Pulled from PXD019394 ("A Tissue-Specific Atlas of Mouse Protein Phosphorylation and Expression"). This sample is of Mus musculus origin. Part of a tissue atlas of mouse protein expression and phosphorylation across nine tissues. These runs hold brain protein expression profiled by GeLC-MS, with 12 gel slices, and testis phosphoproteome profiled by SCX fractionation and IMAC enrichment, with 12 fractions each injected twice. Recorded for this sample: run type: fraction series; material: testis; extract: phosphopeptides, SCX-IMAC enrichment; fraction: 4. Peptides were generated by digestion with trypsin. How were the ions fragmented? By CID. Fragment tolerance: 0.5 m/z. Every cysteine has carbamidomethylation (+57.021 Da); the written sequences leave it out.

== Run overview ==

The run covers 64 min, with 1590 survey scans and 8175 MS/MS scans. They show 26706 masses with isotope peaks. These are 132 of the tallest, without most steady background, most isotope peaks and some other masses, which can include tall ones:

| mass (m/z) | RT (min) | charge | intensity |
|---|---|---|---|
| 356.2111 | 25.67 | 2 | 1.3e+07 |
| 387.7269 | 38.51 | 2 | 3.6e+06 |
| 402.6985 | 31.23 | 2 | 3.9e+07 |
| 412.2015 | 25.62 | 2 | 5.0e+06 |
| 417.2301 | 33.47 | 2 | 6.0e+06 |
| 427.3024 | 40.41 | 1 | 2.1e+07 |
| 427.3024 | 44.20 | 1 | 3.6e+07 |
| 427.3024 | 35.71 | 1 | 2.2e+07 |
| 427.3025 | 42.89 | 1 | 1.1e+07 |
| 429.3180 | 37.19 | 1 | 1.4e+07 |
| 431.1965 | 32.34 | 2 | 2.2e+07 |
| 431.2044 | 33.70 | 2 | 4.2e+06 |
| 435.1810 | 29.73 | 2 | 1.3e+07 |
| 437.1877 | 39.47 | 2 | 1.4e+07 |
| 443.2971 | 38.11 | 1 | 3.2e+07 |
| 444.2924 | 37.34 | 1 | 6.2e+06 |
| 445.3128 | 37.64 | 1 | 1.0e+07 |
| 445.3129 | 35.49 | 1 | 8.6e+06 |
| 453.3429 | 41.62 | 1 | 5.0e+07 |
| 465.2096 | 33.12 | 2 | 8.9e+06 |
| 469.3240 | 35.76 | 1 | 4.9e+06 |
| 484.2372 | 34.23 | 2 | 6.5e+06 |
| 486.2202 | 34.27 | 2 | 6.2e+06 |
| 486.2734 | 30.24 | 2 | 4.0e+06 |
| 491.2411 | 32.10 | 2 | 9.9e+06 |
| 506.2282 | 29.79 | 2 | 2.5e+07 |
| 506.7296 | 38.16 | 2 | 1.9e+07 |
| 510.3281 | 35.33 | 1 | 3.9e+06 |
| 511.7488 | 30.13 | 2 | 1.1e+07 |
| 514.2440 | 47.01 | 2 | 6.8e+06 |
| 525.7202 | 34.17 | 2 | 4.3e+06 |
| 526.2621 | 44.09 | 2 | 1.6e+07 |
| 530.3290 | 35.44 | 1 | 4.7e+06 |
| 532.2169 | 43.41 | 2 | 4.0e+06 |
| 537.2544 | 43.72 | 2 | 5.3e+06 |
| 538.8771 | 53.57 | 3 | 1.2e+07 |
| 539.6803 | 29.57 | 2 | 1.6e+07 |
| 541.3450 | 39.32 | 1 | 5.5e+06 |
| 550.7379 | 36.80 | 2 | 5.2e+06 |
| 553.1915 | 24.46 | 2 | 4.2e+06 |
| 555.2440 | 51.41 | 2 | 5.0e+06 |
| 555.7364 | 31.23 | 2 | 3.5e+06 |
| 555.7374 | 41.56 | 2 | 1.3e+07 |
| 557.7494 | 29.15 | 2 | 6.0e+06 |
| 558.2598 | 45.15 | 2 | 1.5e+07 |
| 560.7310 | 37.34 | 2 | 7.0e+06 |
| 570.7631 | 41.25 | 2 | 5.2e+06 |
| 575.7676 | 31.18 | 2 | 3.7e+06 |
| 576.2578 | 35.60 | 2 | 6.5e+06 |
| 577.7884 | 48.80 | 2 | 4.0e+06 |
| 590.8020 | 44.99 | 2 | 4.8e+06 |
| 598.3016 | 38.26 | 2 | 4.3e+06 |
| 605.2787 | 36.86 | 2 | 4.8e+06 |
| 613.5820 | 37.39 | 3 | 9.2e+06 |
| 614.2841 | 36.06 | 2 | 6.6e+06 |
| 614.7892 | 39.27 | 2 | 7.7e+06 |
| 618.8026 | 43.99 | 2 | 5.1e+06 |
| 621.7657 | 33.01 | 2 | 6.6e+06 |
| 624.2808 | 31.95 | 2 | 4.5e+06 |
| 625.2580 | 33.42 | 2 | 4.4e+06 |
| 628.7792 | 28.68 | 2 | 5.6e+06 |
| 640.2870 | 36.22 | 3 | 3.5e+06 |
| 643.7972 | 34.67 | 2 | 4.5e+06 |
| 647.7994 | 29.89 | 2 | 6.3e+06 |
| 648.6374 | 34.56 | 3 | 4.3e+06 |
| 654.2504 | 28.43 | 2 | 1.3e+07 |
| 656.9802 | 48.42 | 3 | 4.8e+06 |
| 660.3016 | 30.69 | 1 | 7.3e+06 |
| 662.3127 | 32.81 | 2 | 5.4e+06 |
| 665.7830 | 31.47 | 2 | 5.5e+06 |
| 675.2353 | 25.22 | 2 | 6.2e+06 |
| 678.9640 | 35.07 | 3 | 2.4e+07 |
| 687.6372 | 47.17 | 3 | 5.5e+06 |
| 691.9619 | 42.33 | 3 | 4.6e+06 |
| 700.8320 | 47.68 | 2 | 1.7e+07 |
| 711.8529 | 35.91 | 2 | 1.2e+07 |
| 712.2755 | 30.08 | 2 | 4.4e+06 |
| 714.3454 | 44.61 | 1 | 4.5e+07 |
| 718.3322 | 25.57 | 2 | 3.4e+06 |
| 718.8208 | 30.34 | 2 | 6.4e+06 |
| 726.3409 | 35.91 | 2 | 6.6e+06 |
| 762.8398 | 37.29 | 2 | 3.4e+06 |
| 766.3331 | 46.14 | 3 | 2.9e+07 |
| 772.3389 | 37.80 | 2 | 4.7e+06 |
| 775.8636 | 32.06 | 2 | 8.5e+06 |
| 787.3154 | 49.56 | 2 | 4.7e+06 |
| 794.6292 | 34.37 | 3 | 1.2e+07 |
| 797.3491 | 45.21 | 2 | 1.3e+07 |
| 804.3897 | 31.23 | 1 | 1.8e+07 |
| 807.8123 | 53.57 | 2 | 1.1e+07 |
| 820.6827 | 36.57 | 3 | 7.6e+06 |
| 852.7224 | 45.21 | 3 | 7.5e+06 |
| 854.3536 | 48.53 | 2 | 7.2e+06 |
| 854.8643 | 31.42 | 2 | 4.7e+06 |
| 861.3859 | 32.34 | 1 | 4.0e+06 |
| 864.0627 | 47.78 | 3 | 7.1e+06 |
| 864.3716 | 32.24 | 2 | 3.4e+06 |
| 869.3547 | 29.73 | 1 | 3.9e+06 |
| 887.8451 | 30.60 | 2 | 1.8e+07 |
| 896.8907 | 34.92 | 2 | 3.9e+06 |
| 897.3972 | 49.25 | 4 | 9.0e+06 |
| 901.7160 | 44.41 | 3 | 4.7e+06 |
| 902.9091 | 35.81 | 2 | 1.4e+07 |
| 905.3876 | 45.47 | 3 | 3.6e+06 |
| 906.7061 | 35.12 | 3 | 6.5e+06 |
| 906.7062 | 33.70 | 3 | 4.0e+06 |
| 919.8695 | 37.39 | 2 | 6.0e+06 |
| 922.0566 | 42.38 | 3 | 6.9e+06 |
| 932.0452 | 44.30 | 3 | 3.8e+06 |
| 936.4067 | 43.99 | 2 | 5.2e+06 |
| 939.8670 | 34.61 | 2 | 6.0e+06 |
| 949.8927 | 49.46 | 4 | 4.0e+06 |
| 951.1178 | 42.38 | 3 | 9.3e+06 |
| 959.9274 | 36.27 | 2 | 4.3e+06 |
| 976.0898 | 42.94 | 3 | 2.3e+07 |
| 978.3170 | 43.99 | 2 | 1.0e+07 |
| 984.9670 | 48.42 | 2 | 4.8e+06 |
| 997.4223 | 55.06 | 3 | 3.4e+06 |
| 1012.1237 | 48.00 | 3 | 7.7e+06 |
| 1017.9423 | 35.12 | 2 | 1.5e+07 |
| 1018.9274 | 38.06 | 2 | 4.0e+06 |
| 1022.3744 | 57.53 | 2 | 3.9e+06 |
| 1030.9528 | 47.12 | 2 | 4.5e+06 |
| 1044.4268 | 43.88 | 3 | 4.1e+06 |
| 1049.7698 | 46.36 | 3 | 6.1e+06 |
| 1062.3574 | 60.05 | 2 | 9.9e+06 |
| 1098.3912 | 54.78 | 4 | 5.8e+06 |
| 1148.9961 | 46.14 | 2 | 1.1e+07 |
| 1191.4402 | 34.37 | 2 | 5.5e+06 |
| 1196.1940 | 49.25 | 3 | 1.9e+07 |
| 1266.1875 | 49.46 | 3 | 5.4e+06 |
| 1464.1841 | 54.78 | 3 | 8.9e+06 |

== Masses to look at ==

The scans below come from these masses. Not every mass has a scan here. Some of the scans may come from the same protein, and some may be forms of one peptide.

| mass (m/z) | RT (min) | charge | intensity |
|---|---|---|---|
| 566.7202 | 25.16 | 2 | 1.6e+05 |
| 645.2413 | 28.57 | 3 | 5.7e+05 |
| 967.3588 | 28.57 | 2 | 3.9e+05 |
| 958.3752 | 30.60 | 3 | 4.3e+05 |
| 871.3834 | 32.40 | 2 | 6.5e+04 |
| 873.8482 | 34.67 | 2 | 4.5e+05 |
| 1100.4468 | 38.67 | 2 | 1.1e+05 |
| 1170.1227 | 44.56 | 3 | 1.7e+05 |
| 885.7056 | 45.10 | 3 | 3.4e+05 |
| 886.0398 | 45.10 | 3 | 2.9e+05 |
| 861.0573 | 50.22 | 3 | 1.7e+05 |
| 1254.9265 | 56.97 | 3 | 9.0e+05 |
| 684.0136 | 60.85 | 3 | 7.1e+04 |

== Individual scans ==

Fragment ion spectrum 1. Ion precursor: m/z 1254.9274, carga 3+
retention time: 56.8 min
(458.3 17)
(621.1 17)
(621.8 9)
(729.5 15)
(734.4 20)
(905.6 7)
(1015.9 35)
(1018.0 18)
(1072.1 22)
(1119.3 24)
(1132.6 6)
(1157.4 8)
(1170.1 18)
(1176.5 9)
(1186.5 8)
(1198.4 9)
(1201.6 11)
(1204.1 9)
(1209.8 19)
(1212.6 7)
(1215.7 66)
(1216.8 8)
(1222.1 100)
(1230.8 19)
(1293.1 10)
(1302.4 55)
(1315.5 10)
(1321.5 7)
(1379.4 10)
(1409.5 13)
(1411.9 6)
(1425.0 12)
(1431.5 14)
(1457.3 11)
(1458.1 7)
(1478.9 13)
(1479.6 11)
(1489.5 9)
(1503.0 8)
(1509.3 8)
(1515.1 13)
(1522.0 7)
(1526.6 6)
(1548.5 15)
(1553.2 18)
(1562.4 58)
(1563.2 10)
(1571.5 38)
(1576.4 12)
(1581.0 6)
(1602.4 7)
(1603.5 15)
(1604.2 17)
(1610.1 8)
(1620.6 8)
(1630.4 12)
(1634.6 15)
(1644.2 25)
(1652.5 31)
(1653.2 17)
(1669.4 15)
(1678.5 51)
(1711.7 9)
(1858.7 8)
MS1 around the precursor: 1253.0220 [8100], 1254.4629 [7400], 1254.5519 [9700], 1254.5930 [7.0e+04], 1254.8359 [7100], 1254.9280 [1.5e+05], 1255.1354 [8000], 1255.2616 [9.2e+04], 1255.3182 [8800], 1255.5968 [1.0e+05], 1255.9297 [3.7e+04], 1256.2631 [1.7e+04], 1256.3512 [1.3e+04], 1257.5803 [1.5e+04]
Sequence: SAFTPATATGSS(+79.97)PS(+79.97)PVLGQGEKVEGLQAQALYPWR with an M+1 precursor
ID confidence: 0.75
Runners-up: none close
Protein: Intersectin-1 (Itsn1, Q9Z0R4), if the peptide is right
Fragment ions:
| m/z | ion |
|---|---|
| 1222.1 | precursor-H3PO4+++ |
| 1562.4 | b31-H2O++ |
| 1302.4 | y11 or y23++ |
| 1678.5 | y31++ |
| 1571.5 | b31++ |
| 1015.9 | y18++ |
| 1652.5 | b33-H3PO4++ or b32++ |
| 1644.2 | b32-NH3++ or b32-H2O++ |
| 1119.3 | y31+++ |
| 1072.1 | y19++ |
| 734.4 | y5 |
| 1230.8 | b24++ |
| 1170.1 | y21++ |
| 621.1 | y4 |
| 458.3 | y3 |
| 1604.2 | b32-H3PO4++ |
| 1634.6 | b17-H3PO4 |
| 1669.4 | y31-H2O++ |
| 1431.5 | y12 |
| 1515.1 | b30++ |
| 1478.9 | b29++ |
| 1315.5 | b26++ |
| 1293.1 | y23-H2O++ |
| 1379.4 | b27++ |
| 1620.6 | y30-H2O++ |
| 1157.4 | b23-NH3++ or b23-H2O++ |
| 905.6 | b10 |
| 1522.0 | b31-H3PO4++ |
| 1132.6 | y9 |
| 1581.0 | y30-H3PO4++ |

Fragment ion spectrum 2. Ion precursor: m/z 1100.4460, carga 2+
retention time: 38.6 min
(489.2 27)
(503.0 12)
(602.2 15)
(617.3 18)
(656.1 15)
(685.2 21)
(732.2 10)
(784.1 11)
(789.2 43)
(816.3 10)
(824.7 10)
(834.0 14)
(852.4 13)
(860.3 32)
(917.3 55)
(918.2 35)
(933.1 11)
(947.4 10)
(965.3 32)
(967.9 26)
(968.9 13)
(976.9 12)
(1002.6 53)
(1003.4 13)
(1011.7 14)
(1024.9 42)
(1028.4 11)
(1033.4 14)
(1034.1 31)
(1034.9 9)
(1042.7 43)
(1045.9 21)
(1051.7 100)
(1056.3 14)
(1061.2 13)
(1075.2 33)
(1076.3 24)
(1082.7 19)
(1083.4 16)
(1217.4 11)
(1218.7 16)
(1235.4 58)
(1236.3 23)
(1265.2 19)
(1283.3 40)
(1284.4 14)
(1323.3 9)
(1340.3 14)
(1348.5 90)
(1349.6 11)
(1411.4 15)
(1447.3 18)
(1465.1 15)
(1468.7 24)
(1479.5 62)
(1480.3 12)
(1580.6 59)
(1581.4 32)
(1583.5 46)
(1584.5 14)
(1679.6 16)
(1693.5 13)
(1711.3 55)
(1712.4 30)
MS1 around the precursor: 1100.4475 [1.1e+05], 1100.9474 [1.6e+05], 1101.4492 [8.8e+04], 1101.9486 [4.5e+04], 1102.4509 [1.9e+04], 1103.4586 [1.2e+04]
Sequence: SCSGEVTMLCSAGAGDKPEED
ID confidence: 0.99
Runners-up: none close
Protein: PWWP domain-containing DNA repair factor 3A (Pwwp3a, Q6DID5)
Fragment ions:
| m/z | ion |
|---|---|
| 1348.5 | y13 |
| 1479.5 | y14 |
| 1580.6 | y15 |
| 1235.4 | y12 |
| 917.3 | y9 |
| 1583.5 | b16 |
| 789.2 | y7 |
| 1283.3 | b12 |
| 918.2 | y9 13C |
| 1075.2 | y11 |
| 1581.4 | y15 13C |
| 860.3 | y8 |
| 965.3 | b9 |
| 1034.1 | b20++ |
| 489.2 | y4 |
| 1076.3 | y11 13C |
| 1236.3 | y12 13C |
| 1679.6 | y16 |
| 1411.4 | b14 |
| 602.2 | b6-H2O |
| 1340.3 | b13 |
| 1284.4 | b12 13C |
| 1584.5 | b16 13C |
| 503.0 | b5-H2O |
| 976.9 | y19++ |
| 1480.3 | y14 13C |
| 1349.6 | y13 13C |
| 1217.4 | y12-H2O |
| 947.4 | b9-H2O |
| 732.2 | y6 |

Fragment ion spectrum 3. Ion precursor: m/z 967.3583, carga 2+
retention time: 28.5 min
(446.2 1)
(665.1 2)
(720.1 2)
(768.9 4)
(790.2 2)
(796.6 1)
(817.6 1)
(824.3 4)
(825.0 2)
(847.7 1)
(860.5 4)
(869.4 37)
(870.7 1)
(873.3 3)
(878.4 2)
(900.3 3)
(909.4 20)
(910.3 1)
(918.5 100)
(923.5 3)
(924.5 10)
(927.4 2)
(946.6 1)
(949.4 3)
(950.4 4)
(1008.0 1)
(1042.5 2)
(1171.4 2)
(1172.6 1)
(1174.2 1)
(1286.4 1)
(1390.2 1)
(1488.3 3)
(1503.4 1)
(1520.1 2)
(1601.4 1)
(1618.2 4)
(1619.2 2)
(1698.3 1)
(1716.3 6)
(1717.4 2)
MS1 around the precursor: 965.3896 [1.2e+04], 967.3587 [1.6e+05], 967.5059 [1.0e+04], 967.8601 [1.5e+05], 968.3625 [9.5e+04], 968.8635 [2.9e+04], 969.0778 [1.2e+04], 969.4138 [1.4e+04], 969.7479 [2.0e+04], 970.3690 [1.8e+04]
Sequence: AVES(+79.97)T(+79.97)DEDHQTDLDAK
ID confidence: 0.99
Runners-up: none close
Protein: HIRA-interacting protein 3 (Hirip3, Q8BLH7)
Fragment ions:
| m/z | ion |
|---|---|
| 918.5 | precursor-H3PO4++ |
| 909.4 | y8-H2O or b8-H3PO4 |
| 1716.3 | b14 |
| 768.9 | y13-H3PO4++ |
| 873.3 | y14-H2O++ |
| 1488.3 | b12 |
| 927.4 | y8 |
| 1171.4 | y10 |
| 665.1 | b6-H3PO4 |
| 1717.4 | b14 13C |
| 1503.4 | b13-H3PO4 |
| 1174.2 | b10-H3PO4 |
| 1172.6 | y10 13C |
| 1390.2 | b12-H3PO4 |

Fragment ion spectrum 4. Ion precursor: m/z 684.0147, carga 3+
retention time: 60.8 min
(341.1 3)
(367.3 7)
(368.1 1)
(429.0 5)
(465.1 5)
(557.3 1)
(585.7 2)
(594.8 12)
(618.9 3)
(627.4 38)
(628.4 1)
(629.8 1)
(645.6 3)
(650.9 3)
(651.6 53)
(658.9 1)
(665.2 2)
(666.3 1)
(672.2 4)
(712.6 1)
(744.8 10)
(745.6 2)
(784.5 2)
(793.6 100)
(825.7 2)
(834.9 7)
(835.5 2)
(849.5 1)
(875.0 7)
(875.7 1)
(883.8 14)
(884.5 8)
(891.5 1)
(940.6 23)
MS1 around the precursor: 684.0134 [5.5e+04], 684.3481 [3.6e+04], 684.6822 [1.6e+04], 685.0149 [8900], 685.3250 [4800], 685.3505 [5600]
Sequence: GLLT(+79.97)PPSS(+79.97)PLELLEAKPK
ID confidence: 0.70
Runners-up: GLLT(+79.97)PPS(+79.97)SPLELLEAKPK - 0.20
Protein: Krueppel-like factor 2 (Klf2, Q60843)
Fragment ions (top candidate):
| m/z | ion |
|---|---|
| 793.6 | y14++ |
| 651.6 | precursor-H3PO4+++ |
| 940.6 | y16++ |
| 883.8 | y15++ |
| 594.8 | y16-H3PO4+++ |
| 744.8 | y13++ or y14-H3PO4++ |
| 875.0 | y15-H2O++ |
| 367.3 | b4-H3PO4 |
| 834.9 | y15-H3PO4++ |
| 465.1 | b4 |
| 784.5 | y14-H2O++ |

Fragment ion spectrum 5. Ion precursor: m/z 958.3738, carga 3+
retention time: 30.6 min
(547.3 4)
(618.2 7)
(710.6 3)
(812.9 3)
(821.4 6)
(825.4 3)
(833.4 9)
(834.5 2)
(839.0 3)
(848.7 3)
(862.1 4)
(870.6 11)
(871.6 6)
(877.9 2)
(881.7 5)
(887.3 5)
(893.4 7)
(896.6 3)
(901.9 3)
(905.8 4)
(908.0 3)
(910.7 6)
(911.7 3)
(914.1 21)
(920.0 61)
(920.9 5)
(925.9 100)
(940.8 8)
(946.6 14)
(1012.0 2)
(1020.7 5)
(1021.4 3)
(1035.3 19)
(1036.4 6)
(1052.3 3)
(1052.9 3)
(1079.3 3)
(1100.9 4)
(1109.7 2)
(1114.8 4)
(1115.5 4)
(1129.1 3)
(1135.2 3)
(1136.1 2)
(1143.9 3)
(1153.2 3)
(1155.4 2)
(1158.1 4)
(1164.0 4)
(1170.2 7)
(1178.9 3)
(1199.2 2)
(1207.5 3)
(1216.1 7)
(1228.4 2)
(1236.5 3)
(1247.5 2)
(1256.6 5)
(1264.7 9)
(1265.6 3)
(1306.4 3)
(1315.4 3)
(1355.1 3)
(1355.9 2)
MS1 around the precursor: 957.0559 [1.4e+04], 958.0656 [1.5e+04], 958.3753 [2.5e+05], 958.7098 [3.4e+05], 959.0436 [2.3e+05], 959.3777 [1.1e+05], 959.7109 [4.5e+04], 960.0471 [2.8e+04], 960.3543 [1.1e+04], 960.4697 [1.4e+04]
Sequence: SGSLGSS(+79.97)NGDS(+79.97)DTEREVSDSQAGQNTK
ID confidence: 0.40
Runners-up: SGSLGS(+79.97)SNGDS(+79.97)DTEREVSDSQAGQNTK - 0.25; SGSLGS(+79.97)S(+79.97)NGDSDTEREVSDSQAGQNTK - 0.15
Protein: HIRA-interacting protein 3 (Hirip3, Q8BLH7), if the peptide is right
Fragment ions (top candidate):
| m/z | ion |
|---|---|
| 925.9 | precursor-H3PO4+++ |
| 920.0 | b17++ |
| 914.1 | b18-H3PO4++ or a10 |
| 1035.3 | y10 |
| 870.6 | b16++ |
| 833.4 | y8 |
| 1264.7 | b25-H3PO4++ or y23++ |
| 618.2 | y6 |
| 821.4 | b16-H3PO4++ |
| 1036.4 | y10 13C |
| 547.3 | y5 |
| 1114.8 | b22-H3PO4++ |
| 825.4 | y15++ |
| 1079.3 | b21-H3PO4++ |
| 1236.5 | y22++ |
| 1207.5 | b24-H3PO4++ |
| 834.5 | y8 13C |

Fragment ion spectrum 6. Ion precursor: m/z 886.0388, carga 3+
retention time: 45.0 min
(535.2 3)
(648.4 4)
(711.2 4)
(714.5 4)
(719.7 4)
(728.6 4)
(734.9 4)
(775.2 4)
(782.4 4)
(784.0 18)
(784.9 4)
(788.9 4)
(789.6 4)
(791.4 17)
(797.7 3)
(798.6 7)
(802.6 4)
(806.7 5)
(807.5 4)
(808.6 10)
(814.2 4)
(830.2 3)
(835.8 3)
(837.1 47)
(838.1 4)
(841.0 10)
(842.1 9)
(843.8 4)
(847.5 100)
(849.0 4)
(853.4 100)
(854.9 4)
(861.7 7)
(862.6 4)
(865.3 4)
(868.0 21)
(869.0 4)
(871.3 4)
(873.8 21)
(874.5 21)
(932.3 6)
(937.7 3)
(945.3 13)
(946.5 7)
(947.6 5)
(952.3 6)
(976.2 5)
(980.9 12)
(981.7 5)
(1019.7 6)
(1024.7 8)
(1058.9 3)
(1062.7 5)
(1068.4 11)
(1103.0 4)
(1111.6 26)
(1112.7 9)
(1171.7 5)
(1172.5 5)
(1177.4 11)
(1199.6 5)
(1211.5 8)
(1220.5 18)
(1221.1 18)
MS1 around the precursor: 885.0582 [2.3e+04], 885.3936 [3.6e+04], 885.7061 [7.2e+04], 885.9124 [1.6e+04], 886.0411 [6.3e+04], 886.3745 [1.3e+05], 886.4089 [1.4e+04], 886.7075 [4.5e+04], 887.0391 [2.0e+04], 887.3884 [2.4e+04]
Sequence: TNSMSSSGLGS(+79.97)PNRSS(+79.97)PSIICMPK with an M+1 precursor
ID confidence: 0.75
Runners-up: TNSMSSSGLGS(+79.97)PNRS(+79.97)SPSIICMPK with an M+1 precursor - 0.10
Protein: CCR4-NOT transcription complex subunit 2 (Cnot2, Q8C5L3)
Fragment ions (top candidate):
| m/z | ion |
|---|---|
| 853.4 | precursor-H3PO4+++ |
| 1111.6 | y20++ |
| 1220.5 | y22++ |
| 784.0 | y13++ |
| 945.3 | y8 |
| 980.9 | y17++ |
| 1177.4 | y21++ |
| 1068.4 | y19++ |
| 1024.7 | y18++ |
| 946.5 | y8 13C |
| 1199.6 | y10 |
| 648.4 | y5 |
| 865.3 | b9 |
| 535.2 | y4 |

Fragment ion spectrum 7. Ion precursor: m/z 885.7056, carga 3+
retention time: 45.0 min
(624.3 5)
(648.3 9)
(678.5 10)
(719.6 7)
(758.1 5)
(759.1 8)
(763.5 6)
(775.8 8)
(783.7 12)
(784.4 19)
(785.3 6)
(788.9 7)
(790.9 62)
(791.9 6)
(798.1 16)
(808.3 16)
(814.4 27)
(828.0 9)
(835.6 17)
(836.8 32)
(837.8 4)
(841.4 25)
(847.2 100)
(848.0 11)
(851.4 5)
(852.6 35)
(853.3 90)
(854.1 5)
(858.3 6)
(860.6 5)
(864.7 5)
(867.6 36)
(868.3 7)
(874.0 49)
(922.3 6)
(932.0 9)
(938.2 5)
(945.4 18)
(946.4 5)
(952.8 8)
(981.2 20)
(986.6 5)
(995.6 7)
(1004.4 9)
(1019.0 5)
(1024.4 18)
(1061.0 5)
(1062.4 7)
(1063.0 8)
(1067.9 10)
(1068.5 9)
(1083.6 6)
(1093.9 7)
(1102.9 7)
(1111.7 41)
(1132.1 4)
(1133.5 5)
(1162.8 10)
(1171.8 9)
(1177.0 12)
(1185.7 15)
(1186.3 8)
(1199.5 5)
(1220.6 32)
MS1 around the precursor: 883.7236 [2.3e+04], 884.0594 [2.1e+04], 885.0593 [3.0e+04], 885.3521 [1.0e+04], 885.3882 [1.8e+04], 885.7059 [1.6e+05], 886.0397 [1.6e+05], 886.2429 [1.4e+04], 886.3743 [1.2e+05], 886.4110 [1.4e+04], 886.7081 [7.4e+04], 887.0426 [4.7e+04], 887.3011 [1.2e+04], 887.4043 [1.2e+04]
Sequence: TNSMSSSGLGS(+79.97)PNRSS(+79.97)PSIICMPK
ID confidence: 0.75
Runners-up: TNSMSSSGLGS(+79.97)PNRS(+79.97)SPSIICMPK - 0.15
Protein: CCR4-NOT transcription complex subunit 2 (Cnot2, Q8C5L3)
Fragment ions (top candidate):
| m/z | ion |
|---|---|
| 853.3 | precursor-H3PO4+++ |
| 1111.7 | y20++ |
| 867.6 | y14++ |
| 1220.6 | y22++ |
| 814.4 | y22+++ |
| 981.2 | y17++ |
| 784.4 | y13++ |
| 1024.4 | y18++ |
| 945.4 | y8 |
| 1177.0 | y21++ |
| 1067.9 | y19++ |
| 678.5 | y11++ |
| 648.3 | y5 |
| 1004.4 | b19++ |
| 932.0 | y17-H3PO4++ |
| 1186.3 | b12 |
| 922.3 | b10 |
| 1199.5 | y10 |
| 1061.0 | b20++ |
| 946.4 | y8 13C |
| 1019.0 | y19-H3PO4++ |

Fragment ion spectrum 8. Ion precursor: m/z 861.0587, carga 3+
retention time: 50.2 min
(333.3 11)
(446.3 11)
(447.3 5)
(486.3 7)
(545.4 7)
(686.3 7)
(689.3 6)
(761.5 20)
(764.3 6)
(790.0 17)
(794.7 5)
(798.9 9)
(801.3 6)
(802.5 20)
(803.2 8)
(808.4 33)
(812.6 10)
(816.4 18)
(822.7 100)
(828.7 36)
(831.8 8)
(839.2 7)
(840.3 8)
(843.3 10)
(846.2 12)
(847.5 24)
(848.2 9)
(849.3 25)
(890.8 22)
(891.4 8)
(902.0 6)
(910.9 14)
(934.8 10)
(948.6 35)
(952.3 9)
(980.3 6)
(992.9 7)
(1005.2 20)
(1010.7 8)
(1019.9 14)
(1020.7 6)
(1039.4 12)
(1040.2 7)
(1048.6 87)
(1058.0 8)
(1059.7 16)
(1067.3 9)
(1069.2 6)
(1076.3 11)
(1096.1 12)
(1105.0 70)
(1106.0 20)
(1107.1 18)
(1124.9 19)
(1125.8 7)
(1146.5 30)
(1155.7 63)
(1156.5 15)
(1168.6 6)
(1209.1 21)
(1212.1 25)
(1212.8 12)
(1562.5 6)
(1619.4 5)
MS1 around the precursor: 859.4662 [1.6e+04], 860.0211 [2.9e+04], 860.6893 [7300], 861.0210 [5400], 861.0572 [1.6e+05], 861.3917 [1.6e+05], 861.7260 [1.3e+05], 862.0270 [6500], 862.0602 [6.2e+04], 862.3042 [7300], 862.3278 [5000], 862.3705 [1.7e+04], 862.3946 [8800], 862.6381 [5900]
Sequence: SALTLSLDSS(+79.97)PKS(+79.97)DEESEVISVK
ID confidence: 0.80
Runners-up: SALTLSLDS(+79.97)S(+79.97)PKSDEESEVISVK - 0.10
Protein: DNA excision repair protein ERCC-6-like (Ercc6l, Q8BHK9)
Fragment ions (top candidate):
| m/z | ion |
|---|---|
| 1048.6 | y18++ |
| 1105.0 | y19++ |
| 1155.7 | y20++ |
| 828.7 | precursor-H3PO4+++ |
| 948.6 | y16++ |
| 1212.1 | y21++ |
| 847.5 | y14++ |
| 890.8 | y8 |
| 761.5 | y7 |
| 1005.2 | y17++ |
| 1059.7 | b19-H2O++ |
| 910.9 | b16++ |
| 1019.9 | y9 or b19-H3PO4++ |
| 333.3 | y3 |
| 1076.3 | b20-H3PO4++ |
| 798.9 | y14-H3PO4++ |
| 545.4 | y5 |
| 1168.6 | b21++ |
| 764.3 | y13++ |

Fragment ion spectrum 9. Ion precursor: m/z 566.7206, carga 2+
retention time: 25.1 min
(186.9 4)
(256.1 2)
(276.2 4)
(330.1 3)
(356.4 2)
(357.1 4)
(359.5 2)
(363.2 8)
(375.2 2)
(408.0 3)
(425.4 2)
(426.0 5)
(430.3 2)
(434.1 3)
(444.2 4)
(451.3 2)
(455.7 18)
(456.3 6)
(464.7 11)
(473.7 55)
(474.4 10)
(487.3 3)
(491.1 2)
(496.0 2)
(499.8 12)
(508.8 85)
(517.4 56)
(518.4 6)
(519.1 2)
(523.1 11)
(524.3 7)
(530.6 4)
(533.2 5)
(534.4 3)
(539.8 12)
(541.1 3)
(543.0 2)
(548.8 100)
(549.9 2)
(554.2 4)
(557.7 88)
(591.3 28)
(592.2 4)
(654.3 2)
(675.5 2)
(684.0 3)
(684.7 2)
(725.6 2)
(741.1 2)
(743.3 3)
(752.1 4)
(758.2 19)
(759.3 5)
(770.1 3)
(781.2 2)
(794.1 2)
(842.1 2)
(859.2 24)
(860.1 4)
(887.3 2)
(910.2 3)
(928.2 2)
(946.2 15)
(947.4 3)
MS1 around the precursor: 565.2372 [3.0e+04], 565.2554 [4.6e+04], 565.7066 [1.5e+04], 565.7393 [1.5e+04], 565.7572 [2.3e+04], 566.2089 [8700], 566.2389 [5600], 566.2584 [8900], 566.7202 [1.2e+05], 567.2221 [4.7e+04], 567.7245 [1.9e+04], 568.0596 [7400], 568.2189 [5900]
Sequence: DASTS(+79.97)PMSTR
ID confidence: 0.99
Runners-up: none close
Protein: Protein hinderin (Kiaa1328, Q6NZK5)
Fragment ions:
| m/z | ion |
|---|---|
| 557.7 | precursor-H2O++ |
| 517.4 | precursor-H3PO4++ |
| 473.7 | y8++ |
| 591.3 | y5 |
| 859.2 | y7 |
| 758.2 | y6 |
| 946.2 | y8 |
| 464.7 | y8-H2O++ |
| 363.2 | y3 |
| 759.3 | b8-H3PO4 |
| 592.2 | y5 13C |
| 186.9 | b2 |
| 357.1 | b4-H2O |
| 444.2 | b5-H3PO4 |
| 276.2 | y2 |
| 752.1 | b7-H2O |
| 770.1 | b7 |
| 947.4 | y8 13C |
| 541.1 | b6-H3PO4 |
| 375.2 | b4 |
| 741.1 | y6-NH3 |

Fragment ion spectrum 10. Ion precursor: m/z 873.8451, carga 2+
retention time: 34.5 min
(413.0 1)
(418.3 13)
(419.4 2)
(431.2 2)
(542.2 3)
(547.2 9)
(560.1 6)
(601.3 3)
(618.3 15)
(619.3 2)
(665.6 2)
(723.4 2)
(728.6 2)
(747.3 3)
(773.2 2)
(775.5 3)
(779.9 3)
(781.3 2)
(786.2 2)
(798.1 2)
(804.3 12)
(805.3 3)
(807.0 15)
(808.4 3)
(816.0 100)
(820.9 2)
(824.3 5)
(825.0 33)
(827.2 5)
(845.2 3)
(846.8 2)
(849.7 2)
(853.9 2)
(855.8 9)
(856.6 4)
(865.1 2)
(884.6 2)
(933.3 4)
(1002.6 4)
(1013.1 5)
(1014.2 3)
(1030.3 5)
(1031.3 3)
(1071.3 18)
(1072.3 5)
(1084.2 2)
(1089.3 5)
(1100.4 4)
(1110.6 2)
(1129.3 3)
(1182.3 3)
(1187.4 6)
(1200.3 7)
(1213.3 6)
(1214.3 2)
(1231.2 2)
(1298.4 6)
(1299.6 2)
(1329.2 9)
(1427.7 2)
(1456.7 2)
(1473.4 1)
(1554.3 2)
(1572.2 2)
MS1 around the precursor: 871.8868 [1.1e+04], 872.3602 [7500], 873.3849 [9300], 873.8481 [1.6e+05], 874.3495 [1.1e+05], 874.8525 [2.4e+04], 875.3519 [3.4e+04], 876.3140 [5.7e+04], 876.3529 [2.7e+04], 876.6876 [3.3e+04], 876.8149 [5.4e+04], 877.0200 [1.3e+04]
Sequence: MGLEESS(+79.97)EGEAEGSVR
ID confidence: 0.90
Runners-up: MGLEES(+79.97)SEGEAEGSVR - 0.05
Protein: HIRA-interacting protein 3 (Hirip3, Q8BLH7)
Fragment ions (top candidate):
| m/z | ion |
|---|---|
| 825.0 | precursor-H3PO4++ |
| 618.3 | y6 |
| 418.3 | y4 |
| 804.3 | y8 |
| 1329.2 | b12 |
| 547.2 | y5 |
| 1200.3 | b11 |
| 1187.4 | y11 |
| 1298.4 | y12-H2O |
| 560.1 | b5 |
| 1089.3 | y11-H3PO4 |
| 1100.4 | y10 |
| 933.3 | y9 |
| 1182.3 | b11-H2O |
| 1129.3 | b10 |
| 601.3 | y6-NH3 |
| 808.4 | y15++ |
| 1031.3 | b10-H3PO4 |
| 747.3 | y7 |
| 779.9 | y14++ |
| 845.2 | b8-H3PO4 |
| 805.3 | y8 13C |
| 542.2 | b5-H2O |
| 419.4 | y4 13C |

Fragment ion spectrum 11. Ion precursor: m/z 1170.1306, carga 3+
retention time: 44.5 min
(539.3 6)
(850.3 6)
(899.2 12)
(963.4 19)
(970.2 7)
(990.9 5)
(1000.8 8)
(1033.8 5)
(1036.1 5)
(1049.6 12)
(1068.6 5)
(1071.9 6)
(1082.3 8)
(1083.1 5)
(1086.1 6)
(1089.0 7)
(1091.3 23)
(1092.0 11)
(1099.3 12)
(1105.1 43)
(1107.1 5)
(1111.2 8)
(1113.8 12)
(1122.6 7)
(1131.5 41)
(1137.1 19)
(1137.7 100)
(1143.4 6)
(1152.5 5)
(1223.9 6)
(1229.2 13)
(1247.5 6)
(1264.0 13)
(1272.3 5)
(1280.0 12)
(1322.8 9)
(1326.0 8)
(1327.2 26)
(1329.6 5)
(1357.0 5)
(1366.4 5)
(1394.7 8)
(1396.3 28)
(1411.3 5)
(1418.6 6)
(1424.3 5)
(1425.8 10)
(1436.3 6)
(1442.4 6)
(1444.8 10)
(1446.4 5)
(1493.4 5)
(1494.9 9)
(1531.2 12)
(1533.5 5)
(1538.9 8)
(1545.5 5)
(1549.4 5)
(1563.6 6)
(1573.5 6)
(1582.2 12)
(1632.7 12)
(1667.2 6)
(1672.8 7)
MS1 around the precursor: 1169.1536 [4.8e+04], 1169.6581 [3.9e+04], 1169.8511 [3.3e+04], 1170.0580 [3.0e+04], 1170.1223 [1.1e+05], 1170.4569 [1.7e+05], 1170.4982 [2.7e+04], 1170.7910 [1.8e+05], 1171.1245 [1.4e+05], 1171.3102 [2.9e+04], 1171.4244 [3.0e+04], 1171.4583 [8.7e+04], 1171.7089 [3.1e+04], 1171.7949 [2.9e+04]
Sequence: SCSGEVTMLCSAGAGDKPEEDPVS(+79.97)S(+79.97)EESTGFK
ID confidence: 0.35
Runners-up: SCSGEVTMLCSAGAGDKPEEDPVSS(+79.97)EES(+79.97)TGFK - 0.15; SCSGEVTMLCSAGAGDKPEEDPVS(+79.97)SEES(+79.97)TGFK - 0.15; SCSGEVTMLCSAGAGDKPEEDPVSSEES(+79.97)T(+79.97)GFK - 0.10
Protein: PWWP domain-containing DNA repair factor 3A (Pwwp3a, Q6DID5), if the peptide is right
Fragment ions (top candidate):
| m/z | ion |
|---|---|
| 1137.7 | precursor-H3PO4+++ |
| 1131.5 | y9 |
| 1396.3 | y26-H3PO4++ |
| 1327.2 | y11 |
| 1091.3 | b21++ |
| 963.4 | y16++ |
| 1113.8 | y20++ |
| 1049.6 | y18++ |
| 1582.2 | y30-H3PO4++ |
| 1632.7 | b31-H3PO4++ |
| 1280.0 | y24-H3PO4++ |
| 899.2 | y15++ |
| 1494.9 | y27++ |
| 1394.7 | y25++ |
| 1538.9 | y29-H3PO4++ |
| 539.3 | y5 |
| 850.3 | y15-H3PO4++ |
| 1442.4 | y12 |
| 1036.1 | y19-H3PO4++ |

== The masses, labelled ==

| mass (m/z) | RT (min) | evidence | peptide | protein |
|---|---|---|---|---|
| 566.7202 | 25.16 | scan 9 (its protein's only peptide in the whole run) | DASTS(+79.97)PMSTR | Kiaa1328 (rests on one peptide) |
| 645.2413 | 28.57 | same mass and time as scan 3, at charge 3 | AVES(+79.97)T(+79.97)DEDHQTDLDAK | Hirip3 |
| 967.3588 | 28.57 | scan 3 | AVES(+79.97)T(+79.97)DEDHQTDLDAK | Hirip3 |
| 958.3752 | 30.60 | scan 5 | SGSLGSS(+79.97)NGDS(+79.97)DTEREVSDSQAGQNTK (only a guess) | Hirip3, if the peptide is right |
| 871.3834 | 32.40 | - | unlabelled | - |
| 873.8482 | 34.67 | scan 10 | MGLEESS(+79.97)EGEAEGSVR (site uncertain) | Hirip3 |
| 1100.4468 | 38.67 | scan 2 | SCSGEVTMLCSAGAGDKPEED | Pwwp3a |
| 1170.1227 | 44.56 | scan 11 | SCSGEVTMLCSAGAGDKPEEDPVS(+79.97)S(+79.97)EESTGFK (only a guess) | Pwwp3a, if the peptide is right |
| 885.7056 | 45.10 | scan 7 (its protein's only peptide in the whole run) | TNSMSSSGLGS(+79.97)PNRSS(+79.97)PSIICMPK (site uncertain) | Cnot2 (rests on one peptide) |
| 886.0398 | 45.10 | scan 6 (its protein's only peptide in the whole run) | TNSMSSSGLGS(+79.97)PNRSS(+79.97)PSIICMPK with an M+1 precursor (site uncertain) | Cnot2 (rests on one peptide) |
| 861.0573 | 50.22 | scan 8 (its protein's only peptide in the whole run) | SALTLSLDSS(+79.97)PKS(+79.97)DEESEVISVK (site uncertain) | Ercc6l (rests on one peptide) |
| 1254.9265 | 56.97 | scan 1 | SAFTPATATGSS(+79.97)PS(+79.97)PVLGQGEKVEGLQAQALYPWR with an M+1 precursor (uncertain) | Itsn1, if the peptide is right |
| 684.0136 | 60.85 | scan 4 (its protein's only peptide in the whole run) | GLLT(+79.97)PPSS(+79.97)PLELLEAKPK (site uncertain) | Klf2 (rests on one peptide) |

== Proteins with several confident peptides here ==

- Scans 3 and 10: 2 peptides of HIRA-interacting protein 3 (Hirip3, Q8BLH7). These scans cover residues 131-162 of its 601 residues. Scan 5 may belong here too.